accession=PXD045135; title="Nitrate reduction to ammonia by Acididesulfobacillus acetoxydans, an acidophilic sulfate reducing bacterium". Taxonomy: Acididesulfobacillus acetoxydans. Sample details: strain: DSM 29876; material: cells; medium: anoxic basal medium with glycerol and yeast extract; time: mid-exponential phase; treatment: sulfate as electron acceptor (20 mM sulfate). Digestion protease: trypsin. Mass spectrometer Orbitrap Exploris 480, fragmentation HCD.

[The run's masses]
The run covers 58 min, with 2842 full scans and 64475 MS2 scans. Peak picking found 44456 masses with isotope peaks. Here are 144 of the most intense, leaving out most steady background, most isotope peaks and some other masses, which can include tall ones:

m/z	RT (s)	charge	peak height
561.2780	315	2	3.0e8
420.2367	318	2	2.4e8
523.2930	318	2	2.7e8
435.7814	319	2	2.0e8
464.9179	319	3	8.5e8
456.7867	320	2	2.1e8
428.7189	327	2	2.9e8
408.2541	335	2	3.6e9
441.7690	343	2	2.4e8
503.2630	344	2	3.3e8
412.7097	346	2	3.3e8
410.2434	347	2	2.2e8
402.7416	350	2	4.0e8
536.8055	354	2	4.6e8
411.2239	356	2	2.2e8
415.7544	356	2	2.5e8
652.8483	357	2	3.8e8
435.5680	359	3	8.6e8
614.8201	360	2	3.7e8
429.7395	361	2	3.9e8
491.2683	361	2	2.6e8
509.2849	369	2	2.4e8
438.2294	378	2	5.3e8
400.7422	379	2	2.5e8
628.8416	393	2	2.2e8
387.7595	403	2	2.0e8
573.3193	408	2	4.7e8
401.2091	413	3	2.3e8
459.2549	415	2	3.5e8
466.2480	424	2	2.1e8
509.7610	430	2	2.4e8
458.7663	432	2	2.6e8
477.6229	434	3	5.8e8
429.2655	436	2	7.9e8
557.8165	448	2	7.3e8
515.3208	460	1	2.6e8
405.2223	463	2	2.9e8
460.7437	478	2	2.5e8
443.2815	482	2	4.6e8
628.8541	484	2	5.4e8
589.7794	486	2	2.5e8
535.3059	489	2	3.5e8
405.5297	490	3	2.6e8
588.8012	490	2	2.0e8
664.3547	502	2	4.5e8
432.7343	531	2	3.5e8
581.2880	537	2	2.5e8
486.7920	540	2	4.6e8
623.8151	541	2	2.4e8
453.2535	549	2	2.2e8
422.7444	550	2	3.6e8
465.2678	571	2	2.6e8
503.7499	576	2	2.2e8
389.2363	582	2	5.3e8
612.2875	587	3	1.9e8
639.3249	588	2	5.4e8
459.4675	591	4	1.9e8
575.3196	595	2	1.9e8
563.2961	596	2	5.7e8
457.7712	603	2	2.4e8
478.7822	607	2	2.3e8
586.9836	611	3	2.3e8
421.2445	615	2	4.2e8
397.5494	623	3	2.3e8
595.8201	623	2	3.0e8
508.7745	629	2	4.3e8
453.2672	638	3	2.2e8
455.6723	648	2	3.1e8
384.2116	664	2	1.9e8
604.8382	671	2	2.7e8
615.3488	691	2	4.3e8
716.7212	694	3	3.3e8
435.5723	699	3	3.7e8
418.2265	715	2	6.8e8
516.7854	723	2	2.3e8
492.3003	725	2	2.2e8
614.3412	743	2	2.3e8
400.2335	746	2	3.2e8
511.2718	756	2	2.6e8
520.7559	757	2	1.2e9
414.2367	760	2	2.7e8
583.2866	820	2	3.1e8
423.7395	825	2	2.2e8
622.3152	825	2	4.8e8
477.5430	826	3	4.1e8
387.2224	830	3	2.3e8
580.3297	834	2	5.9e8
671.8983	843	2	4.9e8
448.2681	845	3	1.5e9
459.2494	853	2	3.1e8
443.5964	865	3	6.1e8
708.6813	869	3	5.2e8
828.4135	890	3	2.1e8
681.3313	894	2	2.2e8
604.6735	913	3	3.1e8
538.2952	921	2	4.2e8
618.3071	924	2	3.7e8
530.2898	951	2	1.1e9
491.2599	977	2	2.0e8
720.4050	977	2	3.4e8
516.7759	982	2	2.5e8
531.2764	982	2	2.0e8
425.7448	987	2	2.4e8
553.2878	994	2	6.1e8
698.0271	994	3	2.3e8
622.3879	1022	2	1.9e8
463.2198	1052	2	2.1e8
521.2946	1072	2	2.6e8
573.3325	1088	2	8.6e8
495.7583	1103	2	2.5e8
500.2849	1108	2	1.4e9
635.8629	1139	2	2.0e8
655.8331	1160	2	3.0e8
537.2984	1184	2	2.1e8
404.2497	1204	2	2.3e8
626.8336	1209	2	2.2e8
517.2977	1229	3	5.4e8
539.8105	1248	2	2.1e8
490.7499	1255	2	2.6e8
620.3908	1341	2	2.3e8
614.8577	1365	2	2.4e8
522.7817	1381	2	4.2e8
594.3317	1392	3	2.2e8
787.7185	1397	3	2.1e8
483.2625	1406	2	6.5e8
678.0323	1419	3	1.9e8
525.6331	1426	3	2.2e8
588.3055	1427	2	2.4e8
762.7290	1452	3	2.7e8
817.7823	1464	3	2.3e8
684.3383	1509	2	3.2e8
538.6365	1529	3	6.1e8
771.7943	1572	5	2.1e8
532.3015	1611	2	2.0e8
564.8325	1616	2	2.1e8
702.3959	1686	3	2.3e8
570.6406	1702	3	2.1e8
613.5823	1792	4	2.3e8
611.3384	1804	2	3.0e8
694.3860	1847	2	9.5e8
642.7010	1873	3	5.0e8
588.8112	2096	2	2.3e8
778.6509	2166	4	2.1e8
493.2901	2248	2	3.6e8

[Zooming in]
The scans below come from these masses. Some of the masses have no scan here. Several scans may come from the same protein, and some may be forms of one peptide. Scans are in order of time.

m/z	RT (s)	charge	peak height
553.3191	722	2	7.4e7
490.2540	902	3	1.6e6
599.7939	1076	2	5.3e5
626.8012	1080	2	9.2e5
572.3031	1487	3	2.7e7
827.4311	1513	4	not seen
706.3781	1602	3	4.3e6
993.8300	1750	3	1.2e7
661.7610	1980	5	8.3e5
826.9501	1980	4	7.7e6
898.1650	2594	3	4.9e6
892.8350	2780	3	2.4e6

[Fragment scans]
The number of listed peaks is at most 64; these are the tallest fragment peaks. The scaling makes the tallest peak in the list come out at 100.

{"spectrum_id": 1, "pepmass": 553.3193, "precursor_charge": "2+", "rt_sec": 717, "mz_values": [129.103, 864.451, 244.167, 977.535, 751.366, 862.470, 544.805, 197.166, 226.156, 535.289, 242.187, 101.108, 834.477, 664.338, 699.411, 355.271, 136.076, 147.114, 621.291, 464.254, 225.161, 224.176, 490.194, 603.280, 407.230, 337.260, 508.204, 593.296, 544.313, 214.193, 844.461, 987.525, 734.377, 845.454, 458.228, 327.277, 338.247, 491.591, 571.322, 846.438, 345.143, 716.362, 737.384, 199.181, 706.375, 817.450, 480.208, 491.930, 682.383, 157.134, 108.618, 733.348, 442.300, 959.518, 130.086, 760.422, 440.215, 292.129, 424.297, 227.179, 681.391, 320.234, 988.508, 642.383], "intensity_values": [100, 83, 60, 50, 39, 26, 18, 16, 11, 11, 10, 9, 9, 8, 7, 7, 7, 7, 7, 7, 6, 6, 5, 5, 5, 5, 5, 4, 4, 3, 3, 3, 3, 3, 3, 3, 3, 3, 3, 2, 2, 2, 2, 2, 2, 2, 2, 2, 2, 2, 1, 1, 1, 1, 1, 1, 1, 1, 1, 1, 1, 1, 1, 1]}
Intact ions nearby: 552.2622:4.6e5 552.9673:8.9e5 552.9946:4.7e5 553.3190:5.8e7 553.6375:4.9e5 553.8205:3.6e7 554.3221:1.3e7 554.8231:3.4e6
Proposed peptide: KLLSEAGYPK (0.99)
From: Periplasmic oligopeptide-binding protein (DEACI_1014, A0A8S0WWL1)
Fragment matches: 101.11 [a1], 129.10 [y1-H2O], 130.09 [y1-NH3], 136.08 [immonium Y], 147.11 [y1], 214.19 [a2], 224.18 [b2-H2O], 225.16 [b2-NH3], 226.16 [y2-H2O], 242.19 [b2], 244.17 [y2], 292.13 [internal AGY], 327.28 [a3], 337.26 [b3-H2O], 338.25 [b3-NH3], 345.14 [internal SEAG], 355.27 [b3], 407.23 [y3], 424.30 [b4-H2O], 442.30 [b4], 464.25 [y4], 535.29 [y5], 544.31 [prec-H2O^2], 544.81 [prec-NH3^2], 642.38 [b6], 664.34 [y6], 681.39 [b7-H2O], 682.38 [b7-NH3], 699.41 [b7], 733.35 [y7-H2O], 751.37 [y7], 834.48 [a8], 844.46 [b8-H2O], 845.45 [b8-NH3], 846.44 [y8-H2O], 862.47 [b8], 864.45 [y8], 959.52 [b9], 977.54 [y9]

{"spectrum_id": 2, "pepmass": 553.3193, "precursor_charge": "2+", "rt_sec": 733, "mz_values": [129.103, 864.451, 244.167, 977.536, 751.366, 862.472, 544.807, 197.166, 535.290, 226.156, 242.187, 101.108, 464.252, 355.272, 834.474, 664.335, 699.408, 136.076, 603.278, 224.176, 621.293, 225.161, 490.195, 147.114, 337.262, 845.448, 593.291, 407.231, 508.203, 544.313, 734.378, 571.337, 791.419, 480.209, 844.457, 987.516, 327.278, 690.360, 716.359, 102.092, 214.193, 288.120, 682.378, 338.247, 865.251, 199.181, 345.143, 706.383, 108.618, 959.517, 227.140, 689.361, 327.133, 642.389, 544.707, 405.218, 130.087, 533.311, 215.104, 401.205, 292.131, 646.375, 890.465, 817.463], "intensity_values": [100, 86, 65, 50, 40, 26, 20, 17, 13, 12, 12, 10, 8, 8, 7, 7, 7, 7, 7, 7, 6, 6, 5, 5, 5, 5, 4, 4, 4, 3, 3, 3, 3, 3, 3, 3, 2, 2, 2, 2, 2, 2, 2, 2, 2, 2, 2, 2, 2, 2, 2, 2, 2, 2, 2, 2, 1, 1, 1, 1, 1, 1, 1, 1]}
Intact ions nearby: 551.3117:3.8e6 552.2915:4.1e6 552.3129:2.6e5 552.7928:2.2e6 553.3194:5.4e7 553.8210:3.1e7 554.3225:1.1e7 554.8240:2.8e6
Same precursor as scan 1 and at about the same time. The peaks in common include scan 1's y2, y3, y4, y5, y6, y7, y8 and y9.
Proposed peptide: KLLSEAGYPK (0.99)
From: Periplasmic oligopeptide-binding protein (DEACI_1014, A0A8S0WWL1)
Fragment matches: 101.11 [a1], 129.10 [y1-H2O], 130.09 [y1-NH3], 136.08 [immonium Y], 147.11 [y1], 214.19 [a2], 224.18 [b2-H2O], 225.16 [b2-NH3], 226.16 [y2-H2O], 227.14 [y2-NH3], 242.19 [b2], 244.17 [y2], 288.12 [internal SEA], 292.13 [internal AGY], 327.28 [a3], 337.26 [b3-H2O], 338.25 [b3-NH3], 345.14 [internal SEAG], 355.27 [b3], 401.21 [internal LSEA], 407.23 [y3], 464.25 [y4], 535.29 [y5], 544.31 [prec-H2O^2], 544.81 [prec-NH3^2], 642.39 [b6], 664.34 [y6], 682.38 [b7-NH3], 699.41 [b7], 751.37 [y7], 834.47 [a8], 844.46 [b8-H2O], 845.45 [b8-NH3], 862.47 [b8], 864.45 [y8], 959.52 [b9], 977.54 [y9]

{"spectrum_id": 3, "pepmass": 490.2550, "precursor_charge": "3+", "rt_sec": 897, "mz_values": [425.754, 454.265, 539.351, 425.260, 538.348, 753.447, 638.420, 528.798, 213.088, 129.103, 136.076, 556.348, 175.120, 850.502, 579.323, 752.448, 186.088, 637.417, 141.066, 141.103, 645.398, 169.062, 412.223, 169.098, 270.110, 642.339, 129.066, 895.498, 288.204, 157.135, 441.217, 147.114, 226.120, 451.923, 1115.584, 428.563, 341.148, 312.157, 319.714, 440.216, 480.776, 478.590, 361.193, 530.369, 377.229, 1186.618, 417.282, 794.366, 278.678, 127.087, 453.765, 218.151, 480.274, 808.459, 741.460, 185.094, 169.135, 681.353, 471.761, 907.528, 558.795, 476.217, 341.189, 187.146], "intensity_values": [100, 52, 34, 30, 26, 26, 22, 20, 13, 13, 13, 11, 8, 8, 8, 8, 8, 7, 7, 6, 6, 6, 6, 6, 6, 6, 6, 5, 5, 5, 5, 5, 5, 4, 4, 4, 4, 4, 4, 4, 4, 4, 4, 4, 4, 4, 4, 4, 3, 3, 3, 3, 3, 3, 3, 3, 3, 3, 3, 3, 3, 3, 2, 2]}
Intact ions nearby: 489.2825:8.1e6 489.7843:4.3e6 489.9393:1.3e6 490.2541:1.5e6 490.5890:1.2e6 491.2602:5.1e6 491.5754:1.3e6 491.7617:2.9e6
Proposed peptide: ANPAGYSYDLAKAK (0.90)
From: Periplasmic oligopeptide-binding protein (DEACI_1014, A0A8S0WWL1)
Fragment matches: 129.10 [y1-H2O], 136.08 [immonium Y], 147.11 [y1], 169.06 [b2-NH3], 186.09 [b2], 218.15 [y2], 417.28 [y4], 428.56 [y12^3], 530.37 [y5], 642.34 [y12^2], 645.40 [y6], 808.46 [y7], 895.50 [y8], 1115.58 [y10], 1186.62 [y11]

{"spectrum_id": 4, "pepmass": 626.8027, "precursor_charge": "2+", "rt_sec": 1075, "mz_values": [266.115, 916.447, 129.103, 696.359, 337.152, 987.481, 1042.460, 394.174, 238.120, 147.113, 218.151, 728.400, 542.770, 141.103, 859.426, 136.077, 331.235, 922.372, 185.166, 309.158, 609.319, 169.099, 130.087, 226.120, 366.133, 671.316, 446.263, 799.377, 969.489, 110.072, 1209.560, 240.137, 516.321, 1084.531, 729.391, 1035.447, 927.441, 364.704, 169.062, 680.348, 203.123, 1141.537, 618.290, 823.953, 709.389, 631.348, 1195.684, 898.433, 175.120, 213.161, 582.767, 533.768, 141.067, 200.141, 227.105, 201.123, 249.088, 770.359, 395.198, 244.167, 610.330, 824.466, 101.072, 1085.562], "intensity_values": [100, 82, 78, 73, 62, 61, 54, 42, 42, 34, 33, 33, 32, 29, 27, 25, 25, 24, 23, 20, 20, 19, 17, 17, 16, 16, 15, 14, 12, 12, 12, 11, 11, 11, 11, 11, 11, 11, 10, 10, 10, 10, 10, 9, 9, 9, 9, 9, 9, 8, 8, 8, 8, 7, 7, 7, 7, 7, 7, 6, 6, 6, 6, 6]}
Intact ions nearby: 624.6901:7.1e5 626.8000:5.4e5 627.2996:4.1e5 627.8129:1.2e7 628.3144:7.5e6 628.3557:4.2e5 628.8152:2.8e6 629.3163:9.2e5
Proposed peptide: AN[Ammonia-loss]PAGYSYDLAK (0.75); or none of these (0.25)
From: Periplasmic oligopeptide-binding protein (DEACI_1014, A0A8S0WWL1), if the peptide is right
Fragment matches: 129.10 [y1-H2O], 130.09 [y1-NH3], 136.08 [immonium Y], 141.07 [a2], 141.10 [internal PA-CO], 147.11 [y1], 169.06 [b2], 169.10 [internal PA], 200.14 [y2-H2O], 201.12 [y2-NH3], 218.15 [y2], 226.12 [internal PAG], 238.12 [a3], 249.09 [b3-NH3], 266.12 [b3], 309.16 [a4], 331.24 [y3], 337.15 [b4], 366.13 [internal SYD], 394.17 [b5], 446.26 [y4], 533.77 [y10-H2O^2], 542.77 [y10^2], 582.77 [y11-NH3^2], 618.29 [prec-NH3^2], 696.36 [y6], 859.43 [y7], 898.43 [y8-H2O], 916.45 [y8], 922.37 [b9], 987.48 [y9], 1035.45 [b10], 1084.53 [y10]

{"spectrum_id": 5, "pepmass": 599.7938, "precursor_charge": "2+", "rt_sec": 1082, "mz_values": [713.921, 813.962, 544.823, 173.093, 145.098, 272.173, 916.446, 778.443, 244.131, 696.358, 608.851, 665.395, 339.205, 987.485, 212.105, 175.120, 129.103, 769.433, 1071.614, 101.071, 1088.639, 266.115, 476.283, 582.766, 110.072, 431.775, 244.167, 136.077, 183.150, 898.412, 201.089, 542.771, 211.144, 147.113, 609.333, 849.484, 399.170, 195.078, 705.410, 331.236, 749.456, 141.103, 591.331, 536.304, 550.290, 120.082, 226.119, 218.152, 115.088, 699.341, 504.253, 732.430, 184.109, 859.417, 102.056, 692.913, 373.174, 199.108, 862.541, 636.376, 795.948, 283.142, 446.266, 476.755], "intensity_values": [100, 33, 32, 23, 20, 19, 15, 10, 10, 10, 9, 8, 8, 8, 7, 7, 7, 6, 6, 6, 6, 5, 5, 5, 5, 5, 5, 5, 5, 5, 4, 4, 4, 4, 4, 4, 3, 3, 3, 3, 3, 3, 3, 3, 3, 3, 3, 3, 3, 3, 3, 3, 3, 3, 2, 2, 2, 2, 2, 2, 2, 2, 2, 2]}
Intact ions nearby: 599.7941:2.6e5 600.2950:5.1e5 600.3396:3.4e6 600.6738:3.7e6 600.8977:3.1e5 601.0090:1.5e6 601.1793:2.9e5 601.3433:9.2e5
Against scan 3, the neutral mass is about 270.17 Da lighter. The peaks in common include scan 3's y1 and y2. Moved by the same mass: scan 3's y11 to 916.45 (y8 here).
Proposed peptide: NPAGYSYDLAK (0.99)
From: Periplasmic oligopeptide-binding protein (DEACI_1014, A0A8S0WWL1)
Fragment matches: 129.10 [y1-H2O], 136.08 [immonium Y], 147.11 [y1], 184.11 [a2], 195.08 [b2-NH3], 212.11 [b2], 218.15 [y2], 266.12 [b3-NH3], 283.14 [b3], 331.24 [y3], 446.27 [y4], 542.77 [y10^2], 609.33 [y5], 696.36 [y6], 859.42 [y7], 916.45 [y8], 987.49 [y9]

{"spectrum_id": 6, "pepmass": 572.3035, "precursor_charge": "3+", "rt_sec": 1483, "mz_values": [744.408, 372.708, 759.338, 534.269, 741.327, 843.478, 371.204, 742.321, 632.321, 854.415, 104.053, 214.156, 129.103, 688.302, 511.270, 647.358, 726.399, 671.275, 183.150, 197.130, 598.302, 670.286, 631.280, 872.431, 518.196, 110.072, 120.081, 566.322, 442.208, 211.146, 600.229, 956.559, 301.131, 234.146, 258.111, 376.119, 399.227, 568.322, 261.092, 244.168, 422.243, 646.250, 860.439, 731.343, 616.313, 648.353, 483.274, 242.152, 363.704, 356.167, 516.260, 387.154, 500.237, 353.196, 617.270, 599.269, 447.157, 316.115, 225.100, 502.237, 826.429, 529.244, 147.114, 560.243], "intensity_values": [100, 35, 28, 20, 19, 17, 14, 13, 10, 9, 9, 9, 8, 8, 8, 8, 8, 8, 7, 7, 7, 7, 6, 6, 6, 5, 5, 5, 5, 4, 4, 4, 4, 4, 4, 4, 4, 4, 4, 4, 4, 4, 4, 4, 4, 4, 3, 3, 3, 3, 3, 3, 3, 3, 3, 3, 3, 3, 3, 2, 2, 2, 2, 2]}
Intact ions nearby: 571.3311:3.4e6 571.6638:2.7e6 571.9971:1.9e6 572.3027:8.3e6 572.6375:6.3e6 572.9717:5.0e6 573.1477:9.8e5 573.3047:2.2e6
Proposed peptide: QIMEDAAIVPIYHSK (0.99)
From: Periplasmic oligopeptide-binding protein (DEACI_1014, A0A8S0WWL1)
Fragment matches: 104.05 [immonium M], 110.07 [immonium H], 129.10 [y1-H2O], 147.11 [y1], 183.15 [internal PI-CO], 197.13 [internal VP], 211.15 [internal PI], 214.16 [a2], 225.10 [internal HS], 234.15 [y2], 242.15 [b2], 258.11 [internal DAA], 261.09 [internal ME], 301.13 [internal YH], 316.12 [internal EDA], 353.20 [y3-H2O], 356.17 [b3-NH3], 363.70 [y6-H2O^2], 371.20 [y3], 372.71 [y6^2], 376.12 [internal MED], 387.15 [internal EDAA], 422.24 [y7^2], 447.16 [internal MEDA], 502.24 [b4], 511.27 [internal PIYH], 516.26 [y4-H2O], 534.27 [y4], 598.30 [internal PIYHS], 600.23 [b5-NH3], 617.27 [b5], 647.36 [y5], 670.29 [b6-H2O], 671.28 [b6-NH3], 688.30 [b6], 726.40 [y6-H2O], 731.34 [a7], 741.33 [b7-H2O], 742.32 [b7-NH3], 744.41 [y6], 759.34 [b7], 843.48 [y7], 854.42 [b8-H2O], 872.43 [b8], 956.56 [y8]

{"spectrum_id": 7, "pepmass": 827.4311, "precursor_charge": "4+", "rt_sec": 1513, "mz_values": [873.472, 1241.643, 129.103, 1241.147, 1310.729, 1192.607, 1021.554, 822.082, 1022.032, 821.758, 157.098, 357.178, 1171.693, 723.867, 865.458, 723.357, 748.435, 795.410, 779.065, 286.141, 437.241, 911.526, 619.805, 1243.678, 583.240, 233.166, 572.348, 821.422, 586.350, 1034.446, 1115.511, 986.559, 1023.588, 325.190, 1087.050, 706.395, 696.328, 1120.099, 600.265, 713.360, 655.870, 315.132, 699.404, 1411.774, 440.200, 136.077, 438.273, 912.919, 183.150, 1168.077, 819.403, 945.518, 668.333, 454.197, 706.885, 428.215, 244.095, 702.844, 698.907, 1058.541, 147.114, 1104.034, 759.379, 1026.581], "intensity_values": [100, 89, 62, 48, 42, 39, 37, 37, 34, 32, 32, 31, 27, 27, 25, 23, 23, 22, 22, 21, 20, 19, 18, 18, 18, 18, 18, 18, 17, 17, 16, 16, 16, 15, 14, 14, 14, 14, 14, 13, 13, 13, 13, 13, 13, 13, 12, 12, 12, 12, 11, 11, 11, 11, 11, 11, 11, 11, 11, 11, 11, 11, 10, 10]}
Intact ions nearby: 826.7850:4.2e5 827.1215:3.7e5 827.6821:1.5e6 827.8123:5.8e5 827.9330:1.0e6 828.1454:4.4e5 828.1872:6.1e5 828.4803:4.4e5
Proposed peptide: GVEANEILPPNMPGYKANPAGYSYDLAKAKK (0.90)
From: Periplasmic oligopeptide-binding protein (DEACI_1014, A0A8S0WWL1)
Fragment matches: 129.10 [a2], 136.08 [immonium Y], 147.11 [y1], 157.10 [b2], 286.14 [b3], 315.13 [internal EAN], 357.18 [b4], 428.22 [internal ANEI], 440.20 [internal PPNM], 454.20 [b5-NH3], 583.24 [b6-NH3], 600.27 [b6], 696.33 [b7-NH3], 706.40 [y13^2], 713.36 [b7], 795.41 [y22^3], 865.46 [y24^3], 1021.55 [y19^2], 1023.59 [y9], 1087.05 [y20^2], 1192.61 [y22^2], 1241.15 [y23^2], 1241.64 [y23^2 M+1], 1243.68 [y11], 1411.77 [y13]

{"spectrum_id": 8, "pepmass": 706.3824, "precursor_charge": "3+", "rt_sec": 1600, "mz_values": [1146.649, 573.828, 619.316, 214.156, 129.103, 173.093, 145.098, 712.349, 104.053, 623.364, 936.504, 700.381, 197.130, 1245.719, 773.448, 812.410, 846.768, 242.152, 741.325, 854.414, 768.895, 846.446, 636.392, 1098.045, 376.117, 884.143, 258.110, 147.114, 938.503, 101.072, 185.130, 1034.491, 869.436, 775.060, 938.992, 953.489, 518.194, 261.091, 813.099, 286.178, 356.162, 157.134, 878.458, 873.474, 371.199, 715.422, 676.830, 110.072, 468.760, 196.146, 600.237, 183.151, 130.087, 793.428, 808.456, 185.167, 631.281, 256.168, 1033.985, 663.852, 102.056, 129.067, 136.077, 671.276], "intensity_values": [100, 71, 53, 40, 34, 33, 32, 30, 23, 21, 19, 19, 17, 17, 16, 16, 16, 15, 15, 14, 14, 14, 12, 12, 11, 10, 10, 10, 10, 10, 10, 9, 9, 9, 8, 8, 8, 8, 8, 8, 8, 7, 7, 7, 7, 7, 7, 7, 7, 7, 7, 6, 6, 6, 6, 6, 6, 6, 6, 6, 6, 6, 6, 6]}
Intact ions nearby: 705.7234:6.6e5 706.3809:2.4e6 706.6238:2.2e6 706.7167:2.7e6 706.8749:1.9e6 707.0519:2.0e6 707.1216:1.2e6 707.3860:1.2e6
Compared with scan 6, this peptide measures about 402.24 Da heavier. The peaks in common include that scan's b2. Moved by the same mass, divided by the ion's charge: that scan's y2 to 636.39 (y5 here), y3 to 773.45 (y6 here), y4 to 936.50 (y7 here), y6 to 1146.65 (y9 here), y6^2 to 573.83 (y9^2 here).
Proposed peptide: QIMEDAAIVPIYHSKVFR (0.90)
From: Periplasmic oligopeptide-binding protein (DEACI_1014, A0A8S0WWL1)
Fragment matches: 101.07 [a1], 102.06 [immonium E], 104.05 [immonium M], 110.07 [immonium H], 136.08 [immonium Y], 157.13 [internal AI-CO], 185.13 [internal AI], 197.13 [internal VP], 214.16 [a2], 242.15 [b2], 256.17 [internal AAI], 258.11 [internal DAA], 261.09 [internal ME], 356.16 [b3-NH3], 376.12 [internal MED], 468.76 [y7^2], 573.83 [y9^2], 600.24 [b5-NH3], 623.36 [y10^2], 636.39 [y5], 671.28 [b6-NH3], 700.38 [prec-H2O^3], 715.42 [y12^2], 741.33 [b7-H2O], 773.45 [y6], 808.46 [y14^2], 854.41 [b8-H2O], 936.50 [y7], 938.50 [y16^2], 953.49 [b9-H2O], 1146.65 [y9], 1245.72 [y10]

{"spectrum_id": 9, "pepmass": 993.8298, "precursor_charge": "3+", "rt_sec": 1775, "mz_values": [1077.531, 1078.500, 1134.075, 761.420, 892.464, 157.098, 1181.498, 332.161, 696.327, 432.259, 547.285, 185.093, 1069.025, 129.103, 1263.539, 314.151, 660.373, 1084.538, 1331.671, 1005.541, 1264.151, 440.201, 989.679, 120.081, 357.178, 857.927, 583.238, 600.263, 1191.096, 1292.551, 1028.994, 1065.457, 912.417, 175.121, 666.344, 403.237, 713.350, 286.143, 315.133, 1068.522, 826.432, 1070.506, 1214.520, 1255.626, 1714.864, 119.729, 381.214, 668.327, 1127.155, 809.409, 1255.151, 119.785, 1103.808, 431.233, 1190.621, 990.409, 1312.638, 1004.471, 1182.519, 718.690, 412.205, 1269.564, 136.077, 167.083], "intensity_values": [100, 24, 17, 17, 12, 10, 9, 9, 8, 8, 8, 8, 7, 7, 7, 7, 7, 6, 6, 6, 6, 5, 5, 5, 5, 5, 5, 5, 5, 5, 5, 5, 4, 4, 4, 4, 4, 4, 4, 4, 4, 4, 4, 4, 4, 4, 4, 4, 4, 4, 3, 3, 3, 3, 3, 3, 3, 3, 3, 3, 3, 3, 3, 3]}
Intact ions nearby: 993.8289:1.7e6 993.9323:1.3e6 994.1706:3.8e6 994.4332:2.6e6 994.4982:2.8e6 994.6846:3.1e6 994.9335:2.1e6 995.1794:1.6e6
Relative to scan 7, this peptide measures about 327.23 Da lighter. Recurring here: that scan's b2, b3, b4, b6 and b7. Moved by the same mass, divided by the ion's charge: scan 7's y13 to 1084.54 (y10 here), y19^2 to 857.93 (y16^2 here), y22^2 to 1028.99 (y19^2 here), y23^2 to 1077.53 (y20^2 here).
Proposed peptide: GVEANEILPPNMPGYKANPAGYSYDLAK (0.90)
From: Periplasmic oligopeptide-binding protein (DEACI_1014, A0A8S0WWL1)
Fragment matches: 129.10 [a2], 136.08 [immonium Y], 157.10 [b2], 286.14 [b3], 315.13 [internal EAN], 357.18 [b4], 440.20 [internal PPNM], 583.24 [b6-NH3], 600.26 [b6], 696.33 [b7-NH3], 713.35 [b7], 809.41 [y15^2], 826.43 [b8], 857.93 [y16^2], 1028.99 [y19^2], 1068.52 [y20-H2O^2], 1069.03 [y20-NH3^2], 1077.53 [y20^2], 1084.54 [y10], 1134.08 [y21^2], 1190.62 [y22^2], 1255.15 [y23^2], 1714.86 [y16]

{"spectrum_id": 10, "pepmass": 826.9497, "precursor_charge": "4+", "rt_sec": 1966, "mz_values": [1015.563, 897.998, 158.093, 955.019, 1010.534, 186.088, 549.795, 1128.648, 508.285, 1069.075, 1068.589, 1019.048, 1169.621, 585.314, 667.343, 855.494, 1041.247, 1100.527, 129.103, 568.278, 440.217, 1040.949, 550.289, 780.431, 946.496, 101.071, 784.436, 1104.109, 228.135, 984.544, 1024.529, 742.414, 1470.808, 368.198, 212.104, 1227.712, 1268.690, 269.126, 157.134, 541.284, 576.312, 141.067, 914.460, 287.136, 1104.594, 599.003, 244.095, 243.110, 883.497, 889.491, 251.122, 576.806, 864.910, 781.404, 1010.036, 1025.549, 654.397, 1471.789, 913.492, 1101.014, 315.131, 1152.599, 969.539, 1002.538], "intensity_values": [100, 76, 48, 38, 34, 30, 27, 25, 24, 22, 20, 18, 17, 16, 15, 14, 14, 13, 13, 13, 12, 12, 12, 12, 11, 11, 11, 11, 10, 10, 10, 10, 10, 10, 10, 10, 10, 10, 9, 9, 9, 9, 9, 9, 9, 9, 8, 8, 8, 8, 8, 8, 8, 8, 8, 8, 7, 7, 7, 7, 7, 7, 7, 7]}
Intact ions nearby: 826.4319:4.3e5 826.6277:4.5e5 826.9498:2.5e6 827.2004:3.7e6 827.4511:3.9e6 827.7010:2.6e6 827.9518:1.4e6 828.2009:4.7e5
Proposed peptide: NATVDKLLNEAVQNPNLDQVIPTYHKIEK (0.99)
From: Periplasmic oligopeptide-binding protein (DEACI_1014, A0A8S0WWL1)
Fragment matches: 101.07 [immonium Q], 129.10 [y1-H2O], 158.09 [a2], 186.09 [b2], 212.10 [internal NP], 228.14 [internal LN], 243.11 [internal QN], 244.10 [internal NE], 269.13 [b3-H2O], 287.14 [b3], 315.13 [internal NEA], 368.20 [b4-H2O], 440.22 [internal PNLD], 508.29 [y8^2], 541.28 [b10-NH3^2], 549.80 [b10^2], 568.28 [internal PNLDQ], 576.31 [b11-H2O^2], 576.81 [b11-NH3^2], 585.31 [b11^2], 599.00 [y15^3], 654.40 [y5], 667.34 [internal PNLDQV], 742.41 [b7], 855.49 [b8], 889.49 [y15-NH3^2], 898.00 [y15^2], 946.50 [y16-NH3^2], 955.02 [y16^2], 969.54 [b9], 1010.04 [y17-H2O^2], 1010.53 [b27^3], 1015.56 [y8], 1019.05 [y17^2], 1068.59 [y18^2], 1104.11 [y19^2], 1128.65 [y9], 1152.60 [b11-NH3], 1169.62 [b11], 1227.71 [y10], 1268.69 [b12], 1470.81 [y12]

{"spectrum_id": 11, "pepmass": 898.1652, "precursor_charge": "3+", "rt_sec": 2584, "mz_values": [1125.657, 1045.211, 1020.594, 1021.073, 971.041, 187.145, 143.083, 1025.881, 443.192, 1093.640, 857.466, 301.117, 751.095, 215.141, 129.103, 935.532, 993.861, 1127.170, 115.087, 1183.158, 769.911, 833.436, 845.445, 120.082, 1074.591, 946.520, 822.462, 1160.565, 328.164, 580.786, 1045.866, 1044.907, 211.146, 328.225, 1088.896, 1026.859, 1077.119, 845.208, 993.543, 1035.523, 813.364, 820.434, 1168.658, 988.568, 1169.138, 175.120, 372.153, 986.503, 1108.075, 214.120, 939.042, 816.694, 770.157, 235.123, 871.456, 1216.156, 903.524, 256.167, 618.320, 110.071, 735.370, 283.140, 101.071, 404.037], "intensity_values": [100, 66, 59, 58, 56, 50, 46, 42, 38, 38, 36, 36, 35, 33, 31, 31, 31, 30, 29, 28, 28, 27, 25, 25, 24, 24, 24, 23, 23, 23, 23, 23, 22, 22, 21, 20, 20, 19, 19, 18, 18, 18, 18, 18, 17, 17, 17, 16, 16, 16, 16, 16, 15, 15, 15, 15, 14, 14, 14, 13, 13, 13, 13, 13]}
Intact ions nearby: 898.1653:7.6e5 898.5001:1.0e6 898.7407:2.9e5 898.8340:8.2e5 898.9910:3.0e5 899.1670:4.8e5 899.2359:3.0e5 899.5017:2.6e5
Proposed peptide: AAANDPIVANIQAQLKQIGM[Oxidation]NVQLR (0.90)
From: Periplasmic oligopeptide-binding protein (DEACI_1014, A0A8S0WWL1)
Fragment matches: 101.07 [immonium Q], 115.09 [a2], 143.08 [b2], 175.12 [y1], 214.12 [b3], 301.12 [internal AND], 328.16 [b4], 372.15 [internal AAND], 443.19 [b5], 735.37 [b8-NH3], 833.44 [y7], 903.52 [y16-CH4SO^2], 935.53 [y16^2], 939.04 [y17-CH4SO^2], 946.52 [y8], 971.04 [y17^2], 1020.59 [y18^2], 1074.59 [y9], 1077.12 [y19^2], 1125.66 [y20^2], 1183.16 [y21^2]

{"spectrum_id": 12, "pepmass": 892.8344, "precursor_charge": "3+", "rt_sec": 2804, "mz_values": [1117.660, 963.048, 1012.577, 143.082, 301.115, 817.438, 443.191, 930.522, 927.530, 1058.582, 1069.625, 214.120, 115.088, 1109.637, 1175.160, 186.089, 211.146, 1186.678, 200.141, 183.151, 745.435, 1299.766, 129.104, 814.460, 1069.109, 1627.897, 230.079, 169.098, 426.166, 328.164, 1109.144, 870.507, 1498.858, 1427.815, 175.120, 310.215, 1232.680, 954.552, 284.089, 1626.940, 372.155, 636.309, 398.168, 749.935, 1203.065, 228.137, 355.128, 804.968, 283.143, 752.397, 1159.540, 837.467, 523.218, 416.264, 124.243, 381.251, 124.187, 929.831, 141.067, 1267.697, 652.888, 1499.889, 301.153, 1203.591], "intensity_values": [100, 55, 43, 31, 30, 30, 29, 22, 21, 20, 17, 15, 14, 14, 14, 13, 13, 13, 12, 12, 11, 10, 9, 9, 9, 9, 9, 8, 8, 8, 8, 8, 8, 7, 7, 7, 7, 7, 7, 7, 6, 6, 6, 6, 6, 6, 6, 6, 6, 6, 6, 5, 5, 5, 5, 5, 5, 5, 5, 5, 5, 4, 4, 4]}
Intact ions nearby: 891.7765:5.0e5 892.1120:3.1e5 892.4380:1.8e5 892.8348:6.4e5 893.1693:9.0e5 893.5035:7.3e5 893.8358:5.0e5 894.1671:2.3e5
Compared with scan 11, the neutral mass is about 15.99 Da lighter. Recurring here: that scan's b2, b3, b4, b5 and y1. Shifted by that mass, divided by the ion's charge: scan 11's y7 to 817.44, y8 to 930.52, y9 to 1058.58, y16^2 to 927.53, y17^2 to 963.05.
Proposed peptide: AAANDPIVANIQAQLKQIGMNVQLR (0.99)
From: Periplasmic oligopeptide-binding protein (DEACI_1014, A0A8S0WWL1)
Fragment matches: 115.09 [a2], 143.08 [b2], 175.12 [y1], 183.15 [internal PI-CO], 186.09 [internal AN], 200.14 [internal NI-CO], 211.15 [internal PI], 214.12 [b3], 228.14 [internal NI], 230.08 [internal ND], 301.12 [internal AND], 310.22 [internal PIV], 328.16 [b4], 372.16 [internal AAND], 381.25 [internal PIVA], 398.17 [internal ANDP], 416.26 [y3], 426.17 [b5-NH3], 443.19 [b5], 523.22 [b6-NH3], 636.31 [b7-NH3], 749.94 [y13^2], 752.40 [b8], 817.44 [y7], 870.51 [y15^2], 927.53 [y16^2], 930.52 [y8], 963.05 [y17^2], 1012.58 [y18^2], 1058.58 [y9], 1069.11 [y19^2], 1109.14 [y20-NH3^2], 1109.64 [y20-NH3^2 M+1], 1117.66 [y20^2], 1175.16 [y21^2], 1186.68 [y10], 1267.70 [y23^2], 1299.77 [y11], 1427.82 [y12], 1498.86 [y13], 1626.94 [y14]

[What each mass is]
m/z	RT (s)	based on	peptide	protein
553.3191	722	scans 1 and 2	KLLSEAGYPK	Periplasmic oligopeptide-binding protein (A0A8S0WWL1)
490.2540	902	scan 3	ANPAGYSYDLAKAK	Periplasmic oligopeptide-binding protein (A0A8S0WWL1)
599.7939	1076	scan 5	NPAGYSYDLAK	Periplasmic oligopeptide-binding protein (A0A8S0WWL1)
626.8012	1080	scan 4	AN[Ammonia-loss]PAGYSYDLAK (uncertain)	Periplasmic oligopeptide-binding protein (A0A8S0WWL1), if the peptide is right
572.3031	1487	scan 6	QIMEDAAIVPIYHSK	Periplasmic oligopeptide-binding protein (A0A8S0WWL1)
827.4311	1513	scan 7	GVEANEILPPNMPGYKANPAGYSYDLAKAKK	Periplasmic oligopeptide-binding protein (A0A8S0WWL1)
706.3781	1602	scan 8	QIMEDAAIVPIYHSKVFR	Periplasmic oligopeptide-binding protein (A0A8S0WWL1)
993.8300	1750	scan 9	GVEANEILPPNMPGYKANPAGYSYDLAK	Periplasmic oligopeptide-binding protein (A0A8S0WWL1)
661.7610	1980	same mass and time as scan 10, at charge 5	NATVDKLLNEAVQNPNLDQVIPTYHKIEK	Periplasmic oligopeptide-binding protein (A0A8S0WWL1)
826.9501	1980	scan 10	NATVDKLLNEAVQNPNLDQVIPTYHKIEK	Periplasmic oligopeptide-binding protein (A0A8S0WWL1)
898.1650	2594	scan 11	AAANDPIVANIQAQLKQIGM[Oxidation]NVQLR	Periplasmic oligopeptide-binding protein (A0A8S0WWL1)
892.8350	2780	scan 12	AAANDPIVANIQAQLKQIGMNVQLR	Periplasmic oligopeptide-binding protein (A0A8S0WWL1)

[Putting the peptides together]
- Scans 1, 2, 3, 5, 6, 7, 8, 9, 10, 11 and 12: 9 peptides of Periplasmic oligopeptide-binding protein (DEACI_1014, A0A8S0WWL1). These scans cover residues 359-398, 411-435 and 488-534 of its 569 residues. Scan 4 may belong here too.